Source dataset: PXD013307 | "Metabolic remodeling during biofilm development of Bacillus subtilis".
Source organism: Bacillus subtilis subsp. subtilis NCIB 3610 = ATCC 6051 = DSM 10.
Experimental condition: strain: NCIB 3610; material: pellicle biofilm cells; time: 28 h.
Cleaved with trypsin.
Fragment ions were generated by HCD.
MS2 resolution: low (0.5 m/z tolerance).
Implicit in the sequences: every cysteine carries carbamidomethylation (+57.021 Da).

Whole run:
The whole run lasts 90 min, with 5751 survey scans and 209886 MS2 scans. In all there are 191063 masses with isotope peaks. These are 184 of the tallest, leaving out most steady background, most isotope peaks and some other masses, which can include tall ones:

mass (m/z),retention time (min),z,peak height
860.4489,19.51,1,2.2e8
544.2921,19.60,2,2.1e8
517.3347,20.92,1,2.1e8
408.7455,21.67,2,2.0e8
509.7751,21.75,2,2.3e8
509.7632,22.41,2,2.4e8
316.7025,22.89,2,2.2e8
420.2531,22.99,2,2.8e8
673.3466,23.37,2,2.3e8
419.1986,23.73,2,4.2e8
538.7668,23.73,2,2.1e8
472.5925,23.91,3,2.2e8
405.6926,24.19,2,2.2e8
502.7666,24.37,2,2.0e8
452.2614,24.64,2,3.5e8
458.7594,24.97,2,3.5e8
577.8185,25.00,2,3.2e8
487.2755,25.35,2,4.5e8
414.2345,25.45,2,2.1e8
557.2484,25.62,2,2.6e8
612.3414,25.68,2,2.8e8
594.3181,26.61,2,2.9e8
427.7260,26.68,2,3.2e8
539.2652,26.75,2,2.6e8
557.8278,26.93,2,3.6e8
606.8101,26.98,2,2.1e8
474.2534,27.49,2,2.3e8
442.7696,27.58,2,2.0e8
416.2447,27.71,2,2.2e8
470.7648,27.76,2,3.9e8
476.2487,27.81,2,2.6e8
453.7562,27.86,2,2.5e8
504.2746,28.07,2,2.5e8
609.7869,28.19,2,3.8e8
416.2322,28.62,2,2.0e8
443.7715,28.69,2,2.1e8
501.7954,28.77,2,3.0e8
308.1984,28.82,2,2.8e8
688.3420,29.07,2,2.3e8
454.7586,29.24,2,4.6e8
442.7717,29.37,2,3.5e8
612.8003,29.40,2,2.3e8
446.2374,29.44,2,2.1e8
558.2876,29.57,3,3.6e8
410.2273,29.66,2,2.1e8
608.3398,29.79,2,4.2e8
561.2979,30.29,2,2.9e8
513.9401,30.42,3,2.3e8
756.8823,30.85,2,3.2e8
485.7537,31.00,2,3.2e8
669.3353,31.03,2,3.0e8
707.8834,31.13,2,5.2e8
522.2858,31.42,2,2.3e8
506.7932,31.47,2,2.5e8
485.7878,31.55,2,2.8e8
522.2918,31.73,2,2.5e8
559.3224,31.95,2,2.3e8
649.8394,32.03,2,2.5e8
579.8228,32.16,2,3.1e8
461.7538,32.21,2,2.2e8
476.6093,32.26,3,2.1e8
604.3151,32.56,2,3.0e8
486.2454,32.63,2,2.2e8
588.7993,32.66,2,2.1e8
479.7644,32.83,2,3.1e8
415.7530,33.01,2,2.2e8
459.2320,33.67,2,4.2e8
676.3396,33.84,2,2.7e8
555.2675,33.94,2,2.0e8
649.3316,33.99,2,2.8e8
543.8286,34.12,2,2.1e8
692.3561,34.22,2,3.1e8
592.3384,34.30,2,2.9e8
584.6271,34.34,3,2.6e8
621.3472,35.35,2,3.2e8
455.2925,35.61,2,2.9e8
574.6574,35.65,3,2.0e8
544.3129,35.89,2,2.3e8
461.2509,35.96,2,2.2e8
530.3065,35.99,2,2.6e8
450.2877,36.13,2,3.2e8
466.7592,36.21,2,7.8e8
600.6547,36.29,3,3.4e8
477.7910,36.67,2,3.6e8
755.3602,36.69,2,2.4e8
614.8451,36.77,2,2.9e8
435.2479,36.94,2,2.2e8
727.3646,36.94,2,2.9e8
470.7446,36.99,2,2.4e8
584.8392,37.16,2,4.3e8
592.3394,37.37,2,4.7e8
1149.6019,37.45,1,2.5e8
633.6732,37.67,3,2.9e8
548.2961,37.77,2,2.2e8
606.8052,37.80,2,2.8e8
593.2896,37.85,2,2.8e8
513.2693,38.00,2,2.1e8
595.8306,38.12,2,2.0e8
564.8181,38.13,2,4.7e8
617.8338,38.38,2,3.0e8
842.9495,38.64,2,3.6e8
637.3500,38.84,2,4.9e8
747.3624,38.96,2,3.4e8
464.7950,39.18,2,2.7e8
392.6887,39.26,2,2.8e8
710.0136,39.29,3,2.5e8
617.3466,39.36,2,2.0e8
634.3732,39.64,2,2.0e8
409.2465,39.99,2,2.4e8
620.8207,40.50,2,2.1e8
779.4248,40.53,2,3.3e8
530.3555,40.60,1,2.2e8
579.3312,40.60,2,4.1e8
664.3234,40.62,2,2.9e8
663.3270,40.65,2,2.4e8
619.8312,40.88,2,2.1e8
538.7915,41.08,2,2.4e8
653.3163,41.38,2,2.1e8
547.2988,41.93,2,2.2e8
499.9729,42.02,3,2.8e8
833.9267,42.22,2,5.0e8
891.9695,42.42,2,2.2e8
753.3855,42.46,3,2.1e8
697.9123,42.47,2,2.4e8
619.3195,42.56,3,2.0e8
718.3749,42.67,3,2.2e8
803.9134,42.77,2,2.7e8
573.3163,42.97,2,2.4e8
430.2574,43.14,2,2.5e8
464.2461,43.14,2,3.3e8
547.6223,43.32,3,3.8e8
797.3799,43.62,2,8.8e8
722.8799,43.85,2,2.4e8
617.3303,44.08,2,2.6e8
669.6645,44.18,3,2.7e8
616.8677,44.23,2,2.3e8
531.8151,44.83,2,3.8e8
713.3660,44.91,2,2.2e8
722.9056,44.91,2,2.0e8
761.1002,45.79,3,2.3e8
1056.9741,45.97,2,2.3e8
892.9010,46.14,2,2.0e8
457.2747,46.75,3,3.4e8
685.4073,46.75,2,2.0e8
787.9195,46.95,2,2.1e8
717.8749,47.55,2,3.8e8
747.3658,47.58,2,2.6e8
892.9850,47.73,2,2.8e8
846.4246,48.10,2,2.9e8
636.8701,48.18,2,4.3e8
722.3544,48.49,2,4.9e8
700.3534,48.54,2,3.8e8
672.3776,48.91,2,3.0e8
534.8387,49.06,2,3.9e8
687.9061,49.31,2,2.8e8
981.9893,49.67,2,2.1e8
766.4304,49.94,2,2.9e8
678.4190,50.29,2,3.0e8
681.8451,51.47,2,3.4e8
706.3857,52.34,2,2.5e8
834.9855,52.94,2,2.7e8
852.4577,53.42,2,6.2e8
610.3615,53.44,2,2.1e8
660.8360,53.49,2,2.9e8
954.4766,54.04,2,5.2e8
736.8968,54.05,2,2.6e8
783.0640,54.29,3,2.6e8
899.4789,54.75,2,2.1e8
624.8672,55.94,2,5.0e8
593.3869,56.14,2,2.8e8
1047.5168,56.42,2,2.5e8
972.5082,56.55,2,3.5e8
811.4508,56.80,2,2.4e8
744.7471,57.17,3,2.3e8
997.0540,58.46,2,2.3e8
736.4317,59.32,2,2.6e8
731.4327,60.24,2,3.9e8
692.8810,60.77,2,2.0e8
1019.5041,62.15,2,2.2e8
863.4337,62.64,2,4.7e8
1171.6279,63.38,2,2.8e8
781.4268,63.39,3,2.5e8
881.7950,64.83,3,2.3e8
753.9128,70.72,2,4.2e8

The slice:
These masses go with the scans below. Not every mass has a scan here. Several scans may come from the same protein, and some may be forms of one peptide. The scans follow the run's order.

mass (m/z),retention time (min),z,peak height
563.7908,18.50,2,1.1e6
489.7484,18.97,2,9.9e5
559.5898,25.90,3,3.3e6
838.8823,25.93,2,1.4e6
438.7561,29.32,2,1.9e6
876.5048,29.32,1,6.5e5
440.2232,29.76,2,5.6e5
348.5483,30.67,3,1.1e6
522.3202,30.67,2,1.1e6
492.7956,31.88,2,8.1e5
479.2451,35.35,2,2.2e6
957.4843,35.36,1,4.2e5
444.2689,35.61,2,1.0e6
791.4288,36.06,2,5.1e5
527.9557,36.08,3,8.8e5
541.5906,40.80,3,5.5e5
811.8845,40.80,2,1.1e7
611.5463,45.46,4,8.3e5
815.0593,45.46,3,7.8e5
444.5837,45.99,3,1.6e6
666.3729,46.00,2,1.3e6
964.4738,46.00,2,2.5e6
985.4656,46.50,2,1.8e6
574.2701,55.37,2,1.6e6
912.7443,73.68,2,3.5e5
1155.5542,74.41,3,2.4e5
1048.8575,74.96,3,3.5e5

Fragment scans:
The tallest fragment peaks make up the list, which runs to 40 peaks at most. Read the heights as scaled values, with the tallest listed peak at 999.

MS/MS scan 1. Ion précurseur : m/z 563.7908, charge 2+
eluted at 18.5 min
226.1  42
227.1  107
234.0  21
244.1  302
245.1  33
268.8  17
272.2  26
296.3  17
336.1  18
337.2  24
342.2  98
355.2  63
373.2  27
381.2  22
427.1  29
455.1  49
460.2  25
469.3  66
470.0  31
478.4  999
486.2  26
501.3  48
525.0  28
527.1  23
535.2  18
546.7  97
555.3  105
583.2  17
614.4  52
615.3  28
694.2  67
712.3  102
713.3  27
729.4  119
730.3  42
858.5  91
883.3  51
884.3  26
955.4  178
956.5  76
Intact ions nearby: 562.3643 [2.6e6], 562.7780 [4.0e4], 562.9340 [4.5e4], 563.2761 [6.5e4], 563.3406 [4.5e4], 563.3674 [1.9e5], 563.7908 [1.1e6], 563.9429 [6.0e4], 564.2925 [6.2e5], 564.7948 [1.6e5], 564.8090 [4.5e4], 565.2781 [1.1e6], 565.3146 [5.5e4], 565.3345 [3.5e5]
Peptide matches:
* GNPEDIKEPK | 99%
From: ABC transporter permease YtrF (ytrF, O35005)
Marked peaks: 226.1: y2-H2O, 227.1: y2-NH3, 244.1: y2, 355.2: y3-H2O, 373.2: y3, 381.2: b4-NH3, 478.4: y8(2+), 501.3: y4, 614.4: y5, 615.3: y5 isotope, 712.3: y6-NH3, 713.3: y6-NH3 isotope, 729.4: y6, 730.3: y6 isotope, 858.5: y7, 883.3: b8, 884.3: b8 isotope, 955.4: y8, 956.5: y8 isotope

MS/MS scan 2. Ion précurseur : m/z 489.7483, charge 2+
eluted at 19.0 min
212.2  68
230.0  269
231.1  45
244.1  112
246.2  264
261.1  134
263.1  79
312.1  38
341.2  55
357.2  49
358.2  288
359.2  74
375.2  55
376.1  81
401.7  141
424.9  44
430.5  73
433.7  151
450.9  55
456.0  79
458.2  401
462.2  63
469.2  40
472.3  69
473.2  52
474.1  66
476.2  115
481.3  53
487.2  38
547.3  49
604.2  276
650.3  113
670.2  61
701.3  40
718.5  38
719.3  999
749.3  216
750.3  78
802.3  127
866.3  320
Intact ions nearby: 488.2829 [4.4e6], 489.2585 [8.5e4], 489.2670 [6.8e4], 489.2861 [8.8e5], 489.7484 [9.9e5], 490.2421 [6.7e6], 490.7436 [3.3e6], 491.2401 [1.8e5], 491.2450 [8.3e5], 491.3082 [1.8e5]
Peptide matches:
* TQVYEPNK | 99%
From: ABC transporter permease YtrF (ytrF, O35005)
Marked peaks: 212.2: b2-H2O, 230.0: b2, 244.1: y2-NH3 or y4(2+), 261.1: y2, 312.1: b3-NH3, 341.2: y3-NH3, 358.2: y3, 359.2: y3 isotope, 375.2: y6(2+), 469.2: y4-H2O, 474.1: b4-H2O, 487.2: y4, 604.2: b5-NH3, 650.3: y5, 701.3: b6-NH3, 749.3: y6, 750.3: y6 isotope

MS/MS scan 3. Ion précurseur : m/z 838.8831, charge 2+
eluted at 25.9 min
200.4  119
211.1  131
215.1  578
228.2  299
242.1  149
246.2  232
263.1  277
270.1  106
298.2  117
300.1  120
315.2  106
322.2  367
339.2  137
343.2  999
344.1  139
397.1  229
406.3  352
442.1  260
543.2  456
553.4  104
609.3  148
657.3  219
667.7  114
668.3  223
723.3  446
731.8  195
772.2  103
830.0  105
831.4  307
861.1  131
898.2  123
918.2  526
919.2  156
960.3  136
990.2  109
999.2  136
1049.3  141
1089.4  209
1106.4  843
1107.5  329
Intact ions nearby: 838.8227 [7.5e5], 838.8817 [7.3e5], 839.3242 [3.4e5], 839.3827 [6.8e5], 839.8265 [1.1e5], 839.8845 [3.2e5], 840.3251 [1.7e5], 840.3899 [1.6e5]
Peptide matches:
* TLQVEGMSCQHCVK | 99%
From: Copper chaperone CopZ (copZ, O32221)
Marked peaks: 215.1: b2, 228.2: y2-H2O, 246.2: y2, 315.2: a3, 343.2: b3, 406.3: y3, 442.1: b4, 543.2: y4, 553.4: b5-H2O, 667.7: y11(2+), 731.8: y12(2+), 830.0: parent-H2O(2+), 831.4: y6, 918.2: y7, 919.2: y7 isotope, 1049.3: y8, 1089.4: y9-NH3, 1106.4: y9, 1107.5: y9 isotope

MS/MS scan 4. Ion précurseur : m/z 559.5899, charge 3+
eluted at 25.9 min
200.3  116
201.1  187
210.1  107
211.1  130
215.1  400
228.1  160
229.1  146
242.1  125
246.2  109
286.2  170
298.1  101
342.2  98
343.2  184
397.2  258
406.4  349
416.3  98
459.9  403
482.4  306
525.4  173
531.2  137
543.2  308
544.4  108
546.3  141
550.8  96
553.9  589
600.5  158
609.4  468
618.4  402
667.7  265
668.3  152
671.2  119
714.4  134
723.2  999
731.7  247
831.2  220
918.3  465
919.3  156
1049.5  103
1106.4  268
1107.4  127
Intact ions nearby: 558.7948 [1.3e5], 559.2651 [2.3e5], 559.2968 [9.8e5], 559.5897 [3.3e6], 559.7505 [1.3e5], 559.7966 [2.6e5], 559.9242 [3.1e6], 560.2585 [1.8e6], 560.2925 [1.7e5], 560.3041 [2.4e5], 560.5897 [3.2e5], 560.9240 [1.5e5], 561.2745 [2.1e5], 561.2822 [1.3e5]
The same neutral mass as scan 3, in a different charge state and at about the same time. The peaks in common include that scan's y2, y4, y6, y7, y8, y9, y11(2+) and y12(2+).
Peptide matches:
* TLQVEGMSCQHCVK | 99%
From: Copper chaperone CopZ (copZ, O32221)
Marked peaks: 215.1: b2, 228.1: y2-H2O, 246.2: y2, 286.2: b5(2+), 343.2: b3, 416.3: y6(2+), 459.9: y7(2+), 525.4: y8(2+), 543.2: y4, 609.4: y10-H2O(2+), 618.4: y10(2+), 667.7: y11(2+), 671.2: y5, 731.7: y12(2+), 831.2: y6, 918.3: y7, 919.3: y7 isotope, 1049.5: y8, 1106.4: y9, 1107.4: y9 isotope

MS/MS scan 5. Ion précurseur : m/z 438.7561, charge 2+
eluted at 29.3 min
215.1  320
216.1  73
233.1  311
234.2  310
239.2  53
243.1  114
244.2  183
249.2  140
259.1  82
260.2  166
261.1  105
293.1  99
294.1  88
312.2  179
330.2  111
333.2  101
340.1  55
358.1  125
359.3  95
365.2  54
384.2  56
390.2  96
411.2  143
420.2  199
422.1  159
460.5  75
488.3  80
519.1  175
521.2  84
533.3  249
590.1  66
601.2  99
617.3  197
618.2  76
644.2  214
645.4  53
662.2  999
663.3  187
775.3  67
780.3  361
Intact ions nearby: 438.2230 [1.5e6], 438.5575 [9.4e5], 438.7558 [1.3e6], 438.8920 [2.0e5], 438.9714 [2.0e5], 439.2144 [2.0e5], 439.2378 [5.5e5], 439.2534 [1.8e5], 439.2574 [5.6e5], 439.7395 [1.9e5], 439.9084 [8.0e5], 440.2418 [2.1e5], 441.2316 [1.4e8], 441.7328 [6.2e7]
Peptide matches:
* TIELSVSK | 98%
From: ABC transporter permease YtrF (ytrF, O35005)
Marked peaks: 215.1: b2, 333.2: y3, 420.2: y4, 533.3: y5, 644.2: y6-H2O, 662.2: y6, 663.3: y6 isotope, 775.3: y7

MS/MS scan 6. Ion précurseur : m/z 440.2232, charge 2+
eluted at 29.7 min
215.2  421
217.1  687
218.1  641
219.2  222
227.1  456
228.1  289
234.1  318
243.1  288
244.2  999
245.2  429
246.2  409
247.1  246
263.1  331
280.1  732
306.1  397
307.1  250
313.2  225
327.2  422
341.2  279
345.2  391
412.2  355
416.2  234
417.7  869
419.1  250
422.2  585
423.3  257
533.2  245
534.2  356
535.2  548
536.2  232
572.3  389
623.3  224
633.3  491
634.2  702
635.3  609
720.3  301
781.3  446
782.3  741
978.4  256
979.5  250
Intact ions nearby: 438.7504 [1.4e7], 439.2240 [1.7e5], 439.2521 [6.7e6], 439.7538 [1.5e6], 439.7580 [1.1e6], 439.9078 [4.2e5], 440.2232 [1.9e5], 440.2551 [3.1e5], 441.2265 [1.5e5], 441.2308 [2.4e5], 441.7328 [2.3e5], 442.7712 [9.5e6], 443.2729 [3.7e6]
Peptide matches:
* CFNLTPK | 98%
From: Choline dehydrogenase (gbsB, P71017)
Marked peaks: 244.2: y2, 280.1: a2, 345.2: y3, 422.2: b3, 535.2: b4, 536.2: b4 isotope, 572.3: y5

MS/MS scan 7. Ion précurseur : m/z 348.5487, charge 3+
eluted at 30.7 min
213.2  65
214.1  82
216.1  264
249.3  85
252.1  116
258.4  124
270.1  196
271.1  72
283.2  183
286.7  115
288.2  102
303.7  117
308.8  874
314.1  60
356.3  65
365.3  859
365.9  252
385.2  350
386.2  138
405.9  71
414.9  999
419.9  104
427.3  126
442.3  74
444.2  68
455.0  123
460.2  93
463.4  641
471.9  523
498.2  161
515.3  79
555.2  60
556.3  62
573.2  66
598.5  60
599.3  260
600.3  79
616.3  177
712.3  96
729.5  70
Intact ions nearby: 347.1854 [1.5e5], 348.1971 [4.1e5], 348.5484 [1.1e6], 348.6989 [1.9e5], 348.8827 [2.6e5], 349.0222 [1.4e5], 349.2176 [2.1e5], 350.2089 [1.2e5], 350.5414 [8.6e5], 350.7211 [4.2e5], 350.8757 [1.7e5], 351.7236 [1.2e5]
Peptide matches:
* TNVLTALRR | 99%
From: ABC transporter permease YtrF (ytrF, O35005)
Marked peaks: 216.1: b2, 258.4: y4(2+), 308.8: y5(2+), 314.1: y2-NH3, 356.3: y6-H2O(2+), 365.3: y6(2+), 405.9: y7-H2O(2+), 414.9: y7(2+), 427.3: y3-NH3, 444.2: y3, 471.9: y8(2+), 515.3: y4, 598.5: y5-H2O, 616.3: y5, 729.5: y6

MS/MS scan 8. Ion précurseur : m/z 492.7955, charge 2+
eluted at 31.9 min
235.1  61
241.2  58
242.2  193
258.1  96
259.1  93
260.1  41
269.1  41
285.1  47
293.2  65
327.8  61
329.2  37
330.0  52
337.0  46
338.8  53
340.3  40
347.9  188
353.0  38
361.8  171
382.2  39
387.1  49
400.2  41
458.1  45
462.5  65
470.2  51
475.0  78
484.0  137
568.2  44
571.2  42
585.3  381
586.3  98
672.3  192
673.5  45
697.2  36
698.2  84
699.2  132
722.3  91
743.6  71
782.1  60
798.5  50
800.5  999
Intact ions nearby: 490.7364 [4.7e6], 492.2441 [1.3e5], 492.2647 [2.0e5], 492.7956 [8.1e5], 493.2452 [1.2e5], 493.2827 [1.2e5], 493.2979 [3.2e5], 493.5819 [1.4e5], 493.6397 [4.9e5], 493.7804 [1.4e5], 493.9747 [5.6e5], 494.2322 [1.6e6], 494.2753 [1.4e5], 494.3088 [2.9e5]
Peptide matches:
* AIGASPSIIR | 99%
From: ABC transporter permease YtrF (ytrF, O35005)
Marked peaks: 242.2: b3, 382.2: b5-H2O, 400.2: b5, 484.0: parent-H2O(2+), 585.3: y5, 586.3: y5 isotope, 672.3: y6, 673.5: y6 isotope, 697.2: b8, 743.6: y7, 800.5: y8

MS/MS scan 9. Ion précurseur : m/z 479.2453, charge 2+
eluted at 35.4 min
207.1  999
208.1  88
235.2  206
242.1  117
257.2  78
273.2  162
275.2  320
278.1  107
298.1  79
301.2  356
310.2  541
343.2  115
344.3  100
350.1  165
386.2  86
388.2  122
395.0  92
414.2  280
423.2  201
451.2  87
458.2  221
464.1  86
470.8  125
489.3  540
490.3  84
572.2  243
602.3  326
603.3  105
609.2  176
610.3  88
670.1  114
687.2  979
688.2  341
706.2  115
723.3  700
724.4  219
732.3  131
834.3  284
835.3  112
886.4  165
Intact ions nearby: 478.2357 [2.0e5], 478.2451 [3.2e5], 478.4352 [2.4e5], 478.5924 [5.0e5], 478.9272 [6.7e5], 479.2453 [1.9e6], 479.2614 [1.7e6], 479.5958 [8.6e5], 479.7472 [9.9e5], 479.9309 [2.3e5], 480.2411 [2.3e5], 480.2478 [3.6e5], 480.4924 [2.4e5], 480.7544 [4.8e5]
Peptide matches:
* AYNWIYK | 99%
From: Choline dehydrogenase (gbsB, P71017)
Marked peaks: 207.1: a2, 235.2: b2, 310.2: y2, 423.2: y3, 609.2: y4, 610.3: y4 isotope, 723.3: y5, 724.4: y5 isotope, 886.4: y6

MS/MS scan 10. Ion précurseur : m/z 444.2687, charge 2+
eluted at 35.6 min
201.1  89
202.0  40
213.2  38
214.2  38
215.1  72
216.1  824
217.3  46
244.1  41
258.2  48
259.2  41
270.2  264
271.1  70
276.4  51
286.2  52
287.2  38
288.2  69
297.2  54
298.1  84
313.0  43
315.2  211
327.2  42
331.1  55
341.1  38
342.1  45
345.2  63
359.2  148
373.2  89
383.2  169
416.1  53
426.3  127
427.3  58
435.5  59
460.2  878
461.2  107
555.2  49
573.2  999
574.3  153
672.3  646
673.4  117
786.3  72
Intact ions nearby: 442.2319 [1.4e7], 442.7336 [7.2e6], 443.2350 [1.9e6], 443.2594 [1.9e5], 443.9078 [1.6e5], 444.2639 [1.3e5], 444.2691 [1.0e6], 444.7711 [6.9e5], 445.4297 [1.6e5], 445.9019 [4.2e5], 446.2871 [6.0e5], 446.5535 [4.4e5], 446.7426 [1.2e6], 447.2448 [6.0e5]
Relative to scan 7, the neutral mass is about 156.10 Da lighter. The peaks in common include scan 7's b2. Moved by the same mass: that scan's y3 to 288.2 (y2 here), y4 to 359.2 (y3 here), y5 to 460.2 (y4 here), y6 to 573.2 (y5 here).
Peptide matches:
* TNVLTALR | 99%
From: ABC transporter permease YtrF (ytrF, O35005)
Marked peaks: 216.1: b2, 270.2: y2-H2O, 288.2: y2, 297.2: b3-H2O, 298.1: b3-NH3, 315.2: b3, 341.1: y3-H2O, 342.1: y3-NH3, 359.2: y3, 460.2: y4, 461.2: y4 isotope, 573.2: y5, 574.3: y5 isotope, 672.3: y6, 673.4: y6 isotope, 786.3: y7

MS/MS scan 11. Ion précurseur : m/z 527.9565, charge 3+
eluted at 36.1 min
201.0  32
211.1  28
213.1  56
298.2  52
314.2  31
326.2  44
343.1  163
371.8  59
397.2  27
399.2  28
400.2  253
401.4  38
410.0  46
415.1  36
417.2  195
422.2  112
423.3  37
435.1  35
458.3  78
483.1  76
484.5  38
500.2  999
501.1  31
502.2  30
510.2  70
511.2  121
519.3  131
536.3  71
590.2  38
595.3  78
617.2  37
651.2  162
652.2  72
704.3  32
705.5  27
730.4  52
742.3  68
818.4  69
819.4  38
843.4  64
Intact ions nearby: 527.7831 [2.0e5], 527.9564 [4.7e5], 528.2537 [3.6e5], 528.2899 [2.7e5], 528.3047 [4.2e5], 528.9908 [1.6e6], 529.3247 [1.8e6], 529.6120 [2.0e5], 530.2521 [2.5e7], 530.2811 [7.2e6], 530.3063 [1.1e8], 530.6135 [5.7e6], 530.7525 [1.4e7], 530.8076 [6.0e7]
Peptide matches:
* RPPAPANNIDTFIR | 99%
From: Uncharacterized protein YuzC (yuzC, O32089)
Marked peaks: 417.2: y3-H2O, 422.2: b4, 423.3: b4 isotope, 519.3: b5, 536.3: y4, 651.2: y5, 652.2: y5 isotope, 818.4: b8, 819.4: b8 isotope

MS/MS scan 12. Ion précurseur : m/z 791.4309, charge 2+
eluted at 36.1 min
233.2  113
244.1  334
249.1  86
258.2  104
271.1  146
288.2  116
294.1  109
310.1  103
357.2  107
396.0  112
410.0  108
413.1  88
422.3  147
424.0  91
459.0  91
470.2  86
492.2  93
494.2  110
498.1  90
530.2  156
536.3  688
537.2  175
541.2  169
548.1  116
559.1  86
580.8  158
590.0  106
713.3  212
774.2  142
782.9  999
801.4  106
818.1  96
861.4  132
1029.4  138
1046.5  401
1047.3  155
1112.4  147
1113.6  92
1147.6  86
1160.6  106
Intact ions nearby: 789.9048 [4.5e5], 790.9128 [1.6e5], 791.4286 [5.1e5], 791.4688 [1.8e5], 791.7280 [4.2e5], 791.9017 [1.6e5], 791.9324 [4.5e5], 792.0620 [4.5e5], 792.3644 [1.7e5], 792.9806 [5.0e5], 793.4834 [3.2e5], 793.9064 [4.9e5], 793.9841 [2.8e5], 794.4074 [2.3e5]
Peptide matches:
* RPPAPANNIDTFIR | 99%
From: Uncharacterized protein YuzC (yuzC, O32089)
Marked peaks: 271.1: y2-NH3, 288.2: y2, 422.3: b4, 536.3: y4, 537.2: y4 isotope, 580.8: y10(2+), 713.3: y13(2+), 801.4: b8-NH3, 861.4: y7-NH3, 1029.4: b10-NH3, 1046.5: b10, 1047.3: b10 isotope, 1147.6: b11, 1160.6: y10

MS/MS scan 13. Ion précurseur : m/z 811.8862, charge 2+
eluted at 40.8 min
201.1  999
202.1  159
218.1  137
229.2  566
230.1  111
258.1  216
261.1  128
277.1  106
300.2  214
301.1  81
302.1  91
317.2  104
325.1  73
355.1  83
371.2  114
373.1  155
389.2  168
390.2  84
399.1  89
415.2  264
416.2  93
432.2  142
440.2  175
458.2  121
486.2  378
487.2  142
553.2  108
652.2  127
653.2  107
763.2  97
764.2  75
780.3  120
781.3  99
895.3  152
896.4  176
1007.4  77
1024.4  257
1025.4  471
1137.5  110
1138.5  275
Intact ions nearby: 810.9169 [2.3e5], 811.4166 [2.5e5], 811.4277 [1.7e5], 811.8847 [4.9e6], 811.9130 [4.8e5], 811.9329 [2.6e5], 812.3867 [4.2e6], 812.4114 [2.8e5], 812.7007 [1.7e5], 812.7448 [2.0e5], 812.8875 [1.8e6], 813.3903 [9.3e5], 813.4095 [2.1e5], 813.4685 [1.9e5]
Peptide matches:
* DIADAIEDQGYDVAK | 99%
From: Copper chaperone CopZ (copZ, O32221)
Marked peaks: 201.1: a2, 218.1: y2, 229.2: b2, 300.2: b3 or y3-NH3, 317.2: y3, 415.2: b4, 416.2: b4 isotope, 432.2: y4, 458.2: a5, 486.2: b5, 487.2: b5 isotope, 652.2: y6, 780.3: y7, 895.3: y8, 1007.4: y9-NH3, 1024.4: y9, 1137.5: y10

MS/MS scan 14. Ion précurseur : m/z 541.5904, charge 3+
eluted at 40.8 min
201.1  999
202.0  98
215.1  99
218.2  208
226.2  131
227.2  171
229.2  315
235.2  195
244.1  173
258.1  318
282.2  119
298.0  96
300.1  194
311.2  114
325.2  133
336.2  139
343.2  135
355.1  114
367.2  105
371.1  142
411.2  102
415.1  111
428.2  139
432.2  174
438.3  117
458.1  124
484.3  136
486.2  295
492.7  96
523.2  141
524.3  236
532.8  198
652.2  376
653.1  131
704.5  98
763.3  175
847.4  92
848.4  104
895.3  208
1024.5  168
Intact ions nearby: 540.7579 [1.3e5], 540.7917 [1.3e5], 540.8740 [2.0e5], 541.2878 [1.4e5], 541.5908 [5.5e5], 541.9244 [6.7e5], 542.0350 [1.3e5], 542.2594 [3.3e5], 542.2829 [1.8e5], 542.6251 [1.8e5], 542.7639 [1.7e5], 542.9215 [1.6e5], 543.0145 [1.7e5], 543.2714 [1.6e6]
The same neutral mass as scan 13, in a different charge state and at about the same time. Shared peaks include scan 13's b2, b4, y2, y4, y6, y8 and y9.
Peptide matches:
* DIADAIEDQGYDVAK | 99%
From: Copper chaperone CopZ (copZ, O32221)
Marked peaks: 201.1: a2, 218.2: y2, 229.2: b2, 282.2: b3-H2O, 415.1: b4, 432.2: y4, 486.2: b5 or b9(2+), 652.2: y6, 653.1: y6 isotope, 895.3: y8, 1024.5: y9

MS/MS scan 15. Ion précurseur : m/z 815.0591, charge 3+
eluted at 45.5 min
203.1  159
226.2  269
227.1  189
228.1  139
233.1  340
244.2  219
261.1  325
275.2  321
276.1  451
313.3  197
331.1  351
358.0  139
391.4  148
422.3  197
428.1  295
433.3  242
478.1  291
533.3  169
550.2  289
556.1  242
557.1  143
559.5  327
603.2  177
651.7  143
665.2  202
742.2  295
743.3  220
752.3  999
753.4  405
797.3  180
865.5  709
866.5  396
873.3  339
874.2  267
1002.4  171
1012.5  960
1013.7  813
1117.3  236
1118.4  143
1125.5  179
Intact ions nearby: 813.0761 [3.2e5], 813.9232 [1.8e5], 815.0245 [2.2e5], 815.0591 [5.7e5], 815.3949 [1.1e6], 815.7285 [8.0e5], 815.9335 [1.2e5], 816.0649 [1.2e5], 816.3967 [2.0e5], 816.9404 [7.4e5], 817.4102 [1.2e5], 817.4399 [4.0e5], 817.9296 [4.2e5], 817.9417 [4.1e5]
Peptide matches:
* KPSQDWMEDSNIFISDQFKK | 99%
From: ABC transporter permease YtrF (ytrF, O35005)
Marked peaks: 226.2: b2, 275.2: y2, 422.3: y3, 433.3: y7(2+), 533.3: y4-NH3, 550.2: y4, 556.1: b5, 559.5: b9(2+), 603.2: b10(2+), 665.2: y5, 742.2: b6, 752.3: y6, 753.4: y6 isotope, 865.5: y7, 866.5: y7 isotope, 873.3: b7, 1002.4: b8, 1012.5: y8, 1117.3: b9, 1118.4: b9 isotope, 1125.5: y9

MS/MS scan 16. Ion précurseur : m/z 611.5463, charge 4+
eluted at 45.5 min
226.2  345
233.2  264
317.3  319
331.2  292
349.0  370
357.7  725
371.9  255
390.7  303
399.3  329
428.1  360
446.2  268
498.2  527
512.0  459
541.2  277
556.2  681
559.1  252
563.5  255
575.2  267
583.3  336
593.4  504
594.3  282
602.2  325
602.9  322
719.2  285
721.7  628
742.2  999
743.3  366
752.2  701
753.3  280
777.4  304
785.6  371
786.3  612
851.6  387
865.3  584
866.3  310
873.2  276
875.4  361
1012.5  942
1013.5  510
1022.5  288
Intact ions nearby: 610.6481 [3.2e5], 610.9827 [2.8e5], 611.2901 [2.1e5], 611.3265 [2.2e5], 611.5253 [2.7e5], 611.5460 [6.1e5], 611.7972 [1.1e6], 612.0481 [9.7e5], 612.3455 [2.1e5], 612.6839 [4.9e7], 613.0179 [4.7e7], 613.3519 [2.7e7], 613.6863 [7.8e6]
The same neutral mass as scan 15, at another charge and at about the same time. The peaks in common include that scan's b5, b6, b7, b9(2+), b10(2+), y6, y7 and y8.
Peptide matches:
* KPSQDWMEDSNIFISDQFKK | 99%
From: ABC transporter permease YtrF (ytrF, O35005)
Marked peaks: 226.2: b2, 371.9: b6(2+), 556.2: b5, 559.1: b9(2+), 563.5: y9(2+), 602.9: b10(2+), 721.7: y12(2+), 742.2: b6, 743.3: b6 isotope, 752.2: y6, 753.3: y6 isotope, 786.3: y13(2+), 851.6: y14(2+), 865.3: y7, 866.3: y7 isotope, 873.2: b7, 1012.5: y8, 1013.5: y8 isotope

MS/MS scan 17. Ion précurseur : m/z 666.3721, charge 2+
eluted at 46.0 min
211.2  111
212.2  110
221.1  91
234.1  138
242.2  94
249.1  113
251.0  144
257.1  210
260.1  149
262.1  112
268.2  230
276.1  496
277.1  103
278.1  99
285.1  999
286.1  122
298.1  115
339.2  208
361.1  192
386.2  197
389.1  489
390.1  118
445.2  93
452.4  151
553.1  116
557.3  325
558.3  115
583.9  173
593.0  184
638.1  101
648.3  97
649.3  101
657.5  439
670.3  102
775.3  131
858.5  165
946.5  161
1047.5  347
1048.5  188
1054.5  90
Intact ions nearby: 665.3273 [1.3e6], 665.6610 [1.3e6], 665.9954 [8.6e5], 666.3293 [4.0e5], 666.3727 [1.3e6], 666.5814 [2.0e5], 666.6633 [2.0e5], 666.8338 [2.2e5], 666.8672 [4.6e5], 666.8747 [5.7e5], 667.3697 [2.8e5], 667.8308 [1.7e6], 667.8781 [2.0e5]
Peptide matches:
* FHTFEIPTVIK | 99%
From: Choline dehydrogenase (gbsB, P71017)
Marked peaks: 242.2: y2-H2O, 257.1: a2, 260.1: y2, 285.1: b2, 386.2: b3, 557.3: y5, 558.3: y5 isotope, 593.0: y10(2+), 657.5: parent-H2O(2+), 670.3: y6, 775.3: b6, 946.5: y8, 1047.5: y9, 1048.5: y9 isotope, 1054.5: b9-H2O

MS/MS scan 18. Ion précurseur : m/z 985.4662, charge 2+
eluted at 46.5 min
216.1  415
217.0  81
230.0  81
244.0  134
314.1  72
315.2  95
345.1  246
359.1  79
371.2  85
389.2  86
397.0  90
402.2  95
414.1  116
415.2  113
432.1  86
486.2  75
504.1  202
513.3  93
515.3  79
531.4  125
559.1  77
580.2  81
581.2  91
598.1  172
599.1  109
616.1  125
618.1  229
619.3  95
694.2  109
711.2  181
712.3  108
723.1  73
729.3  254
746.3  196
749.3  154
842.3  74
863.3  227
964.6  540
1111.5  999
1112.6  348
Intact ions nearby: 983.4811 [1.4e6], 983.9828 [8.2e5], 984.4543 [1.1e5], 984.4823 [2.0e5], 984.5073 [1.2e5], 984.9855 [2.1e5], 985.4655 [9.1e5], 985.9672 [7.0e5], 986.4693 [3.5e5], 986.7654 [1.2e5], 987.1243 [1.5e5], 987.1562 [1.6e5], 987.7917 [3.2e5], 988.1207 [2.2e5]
Peptide matches:
* TNESSNLIFTNMNDELK | 99%
From: ABC transporter permease YtrF (ytrF, O35005)
Marked peaks: 216.1: b2, 345.1: b3, 371.2: y3-H2O, 389.2: y3, 414.1: b4-H2O, 432.1: b4, 486.2: y4-H2O, 504.1: y4, 616.1: b6-NH3, 618.1: y5, 729.3: b7-NH3, 746.3: b7, 749.3: y6, 842.3: b8-NH3, 863.3: y7, 964.6: y8, 1111.5: y9, 1112.6: y9 isotope

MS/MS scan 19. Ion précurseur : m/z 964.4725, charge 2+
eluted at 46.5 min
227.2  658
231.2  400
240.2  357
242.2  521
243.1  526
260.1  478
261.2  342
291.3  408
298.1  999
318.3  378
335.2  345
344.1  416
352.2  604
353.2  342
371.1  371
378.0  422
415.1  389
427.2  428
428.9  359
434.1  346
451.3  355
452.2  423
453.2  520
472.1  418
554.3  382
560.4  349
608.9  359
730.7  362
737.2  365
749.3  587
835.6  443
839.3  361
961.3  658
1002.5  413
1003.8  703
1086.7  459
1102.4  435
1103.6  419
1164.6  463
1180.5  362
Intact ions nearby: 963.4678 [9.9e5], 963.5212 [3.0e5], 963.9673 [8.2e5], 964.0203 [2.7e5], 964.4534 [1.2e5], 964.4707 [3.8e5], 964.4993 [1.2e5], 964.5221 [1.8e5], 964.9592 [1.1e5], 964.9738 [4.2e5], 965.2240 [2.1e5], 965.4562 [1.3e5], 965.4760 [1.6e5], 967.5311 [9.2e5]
Peptide matches: no peptide assigned

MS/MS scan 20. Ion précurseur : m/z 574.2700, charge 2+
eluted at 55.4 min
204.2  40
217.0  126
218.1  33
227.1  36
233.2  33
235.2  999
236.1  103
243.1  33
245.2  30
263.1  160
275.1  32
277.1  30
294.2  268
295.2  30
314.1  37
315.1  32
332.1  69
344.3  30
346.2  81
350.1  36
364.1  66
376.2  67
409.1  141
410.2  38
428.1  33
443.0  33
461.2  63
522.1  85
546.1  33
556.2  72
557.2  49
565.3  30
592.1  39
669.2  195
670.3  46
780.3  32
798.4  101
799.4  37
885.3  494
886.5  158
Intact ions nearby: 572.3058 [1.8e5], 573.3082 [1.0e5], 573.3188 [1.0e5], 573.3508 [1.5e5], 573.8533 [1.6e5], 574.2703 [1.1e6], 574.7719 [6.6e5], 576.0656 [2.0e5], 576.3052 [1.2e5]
Peptide matches:
* DFSEFLDFK | 99%
From: ABC transporter permease YtrF (ytrF, O35005)
Marked peaks: 235.2: a2, 245.2: b2-H2O, 263.1: b2, 277.1: y2-NH3, 294.2: y2, 332.1: b3-H2O, 350.1: b3, 409.1: y3, 410.2: y3 isotope, 461.2: b4-H2O, 522.1: y4, 565.3: parent-H2O(2+), 669.2: y5, 670.3: y5 isotope, 780.3: y6-H2O, 798.4: y6, 799.4: y6 isotope, 885.3: y7, 886.5: y7 isotope

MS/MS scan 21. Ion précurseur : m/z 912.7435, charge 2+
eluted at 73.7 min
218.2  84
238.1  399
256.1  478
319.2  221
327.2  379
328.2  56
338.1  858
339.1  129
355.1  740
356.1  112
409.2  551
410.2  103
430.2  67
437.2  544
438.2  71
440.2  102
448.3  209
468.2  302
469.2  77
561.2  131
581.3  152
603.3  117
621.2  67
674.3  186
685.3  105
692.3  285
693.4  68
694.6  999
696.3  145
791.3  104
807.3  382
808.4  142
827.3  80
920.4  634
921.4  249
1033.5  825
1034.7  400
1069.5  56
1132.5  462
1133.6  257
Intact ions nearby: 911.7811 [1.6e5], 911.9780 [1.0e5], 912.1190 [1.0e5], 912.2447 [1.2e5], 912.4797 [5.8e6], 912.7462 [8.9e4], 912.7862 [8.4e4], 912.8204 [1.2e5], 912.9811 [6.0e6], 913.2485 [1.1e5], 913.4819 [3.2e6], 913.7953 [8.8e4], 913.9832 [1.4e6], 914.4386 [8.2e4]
Peptide matches: no confident match

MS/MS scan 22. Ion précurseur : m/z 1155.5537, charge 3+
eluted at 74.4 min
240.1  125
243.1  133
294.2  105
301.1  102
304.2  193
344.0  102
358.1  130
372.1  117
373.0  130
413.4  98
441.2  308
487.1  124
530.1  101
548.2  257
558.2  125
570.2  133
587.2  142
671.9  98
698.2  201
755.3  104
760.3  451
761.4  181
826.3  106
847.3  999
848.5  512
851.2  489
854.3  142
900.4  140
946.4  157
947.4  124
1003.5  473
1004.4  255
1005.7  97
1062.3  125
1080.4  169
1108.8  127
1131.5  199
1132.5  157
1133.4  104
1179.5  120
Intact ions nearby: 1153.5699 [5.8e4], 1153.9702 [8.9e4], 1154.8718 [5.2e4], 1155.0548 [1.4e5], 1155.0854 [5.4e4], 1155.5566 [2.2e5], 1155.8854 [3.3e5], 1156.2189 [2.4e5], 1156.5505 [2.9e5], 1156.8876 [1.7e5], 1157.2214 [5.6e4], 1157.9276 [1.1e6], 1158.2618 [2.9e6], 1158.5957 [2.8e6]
Peptide matches:
* ASVNWMYDLVEDLEVPTLEEQGVSPDMIER | 90%
From: Choline dehydrogenase (gbsB, P71017)
Marked peaks: 240.1: b3-H2O, 304.2: y2, 372.1: b4, 530.1: y4-H2O or a5, 548.2: y4, 558.2: b5, 760.3: y6, 761.4: y6 isotope, 847.3: y7, 851.2: y15(2+), 900.4: y16(2+), 946.4: y8, 1003.5: y9, 1004.4: y9 isotope, 1062.3: b9-H2O, 1080.4: b9, 1131.5: y10, 1132.5: y10 isotope, 1179.5: b10

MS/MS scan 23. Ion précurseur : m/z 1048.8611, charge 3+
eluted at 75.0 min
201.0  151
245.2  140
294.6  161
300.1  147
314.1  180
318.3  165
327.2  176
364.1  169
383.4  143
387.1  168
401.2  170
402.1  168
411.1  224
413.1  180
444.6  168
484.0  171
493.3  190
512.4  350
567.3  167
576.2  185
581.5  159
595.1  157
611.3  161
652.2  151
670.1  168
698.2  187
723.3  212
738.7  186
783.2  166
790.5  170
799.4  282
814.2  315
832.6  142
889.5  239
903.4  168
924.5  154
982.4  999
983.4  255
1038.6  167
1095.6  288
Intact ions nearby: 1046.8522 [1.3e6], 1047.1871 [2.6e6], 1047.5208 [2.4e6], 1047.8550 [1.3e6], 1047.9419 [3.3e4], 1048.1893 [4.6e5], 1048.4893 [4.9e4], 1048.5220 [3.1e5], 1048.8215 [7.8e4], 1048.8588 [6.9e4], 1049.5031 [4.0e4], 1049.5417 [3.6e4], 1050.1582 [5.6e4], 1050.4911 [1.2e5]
Peptide matches: no peptide assigned

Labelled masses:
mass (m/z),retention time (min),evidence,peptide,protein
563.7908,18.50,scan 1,GNPEDIKEPK,ytrF
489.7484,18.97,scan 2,TQVYEPNK,ytrF
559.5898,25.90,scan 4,TLQVEGMSCQHCVK,copZ
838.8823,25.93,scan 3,TLQVEGMSCQHCVK,copZ
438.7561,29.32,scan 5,TIELSVSK,ytrF
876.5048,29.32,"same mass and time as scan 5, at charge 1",TIELSVSK,ytrF
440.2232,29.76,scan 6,CFNLTPK,gbsB
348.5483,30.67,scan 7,TNVLTALRR,ytrF
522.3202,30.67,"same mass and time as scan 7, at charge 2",TNVLTALRR,ytrF
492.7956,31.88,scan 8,AIGASPSIIR,ytrF
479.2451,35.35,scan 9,AYNWIYK,gbsB
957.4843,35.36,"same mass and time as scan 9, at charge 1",AYNWIYK,gbsB
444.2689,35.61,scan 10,TNVLTALR,ytrF
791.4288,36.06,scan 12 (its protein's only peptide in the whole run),RPPAPANNIDTFIR,yuzC (rests on one peptide)
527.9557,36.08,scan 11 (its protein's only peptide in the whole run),RPPAPANNIDTFIR,yuzC (rests on one peptide)
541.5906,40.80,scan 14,DIADAIEDQGYDVAK,copZ
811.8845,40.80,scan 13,DIADAIEDQGYDVAK,copZ
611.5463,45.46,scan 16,KPSQDWMEDSNIFISDQFKK,ytrF
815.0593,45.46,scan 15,KPSQDWMEDSNIFISDQFKK,ytrF
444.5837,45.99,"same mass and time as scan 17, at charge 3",FHTFEIPTVIK,gbsB
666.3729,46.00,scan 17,FHTFEIPTVIK,gbsB
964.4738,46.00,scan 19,unassigned,-
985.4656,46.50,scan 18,TNESSNLIFTNMNDELK,ytrF
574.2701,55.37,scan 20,DFSEFLDFK,ytrF
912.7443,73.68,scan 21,unassigned,-
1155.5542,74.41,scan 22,ASVNWMYDLVEDLEVPTLEEQGVSPDMIER,gbsB
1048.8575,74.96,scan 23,unassigned,-

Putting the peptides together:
- Scans 1, 2, 5, 7, 8, 10, 15, 16, 18 and 20: 9 peptides of ABC transporter permease YtrF (ytrF, O35005). These scans cover residues 91-98, 105-121, 166-175, 185-192, 216-244, 332-341 and 426-434 of its 436 residues.
- Scans 3, 4, 13 and 14: 2 peptides of Copper chaperone CopZ (copZ, O32221). These scans cover residues 5-18 and 55-69 of its 69 residues.
- Scans 6, 9, 17 and 22: 4 peptides of Choline dehydrogenase (gbsB, P71017). These scans cover residues 13-23, 335-364, 386-392 and 394-400 of its 402 residues.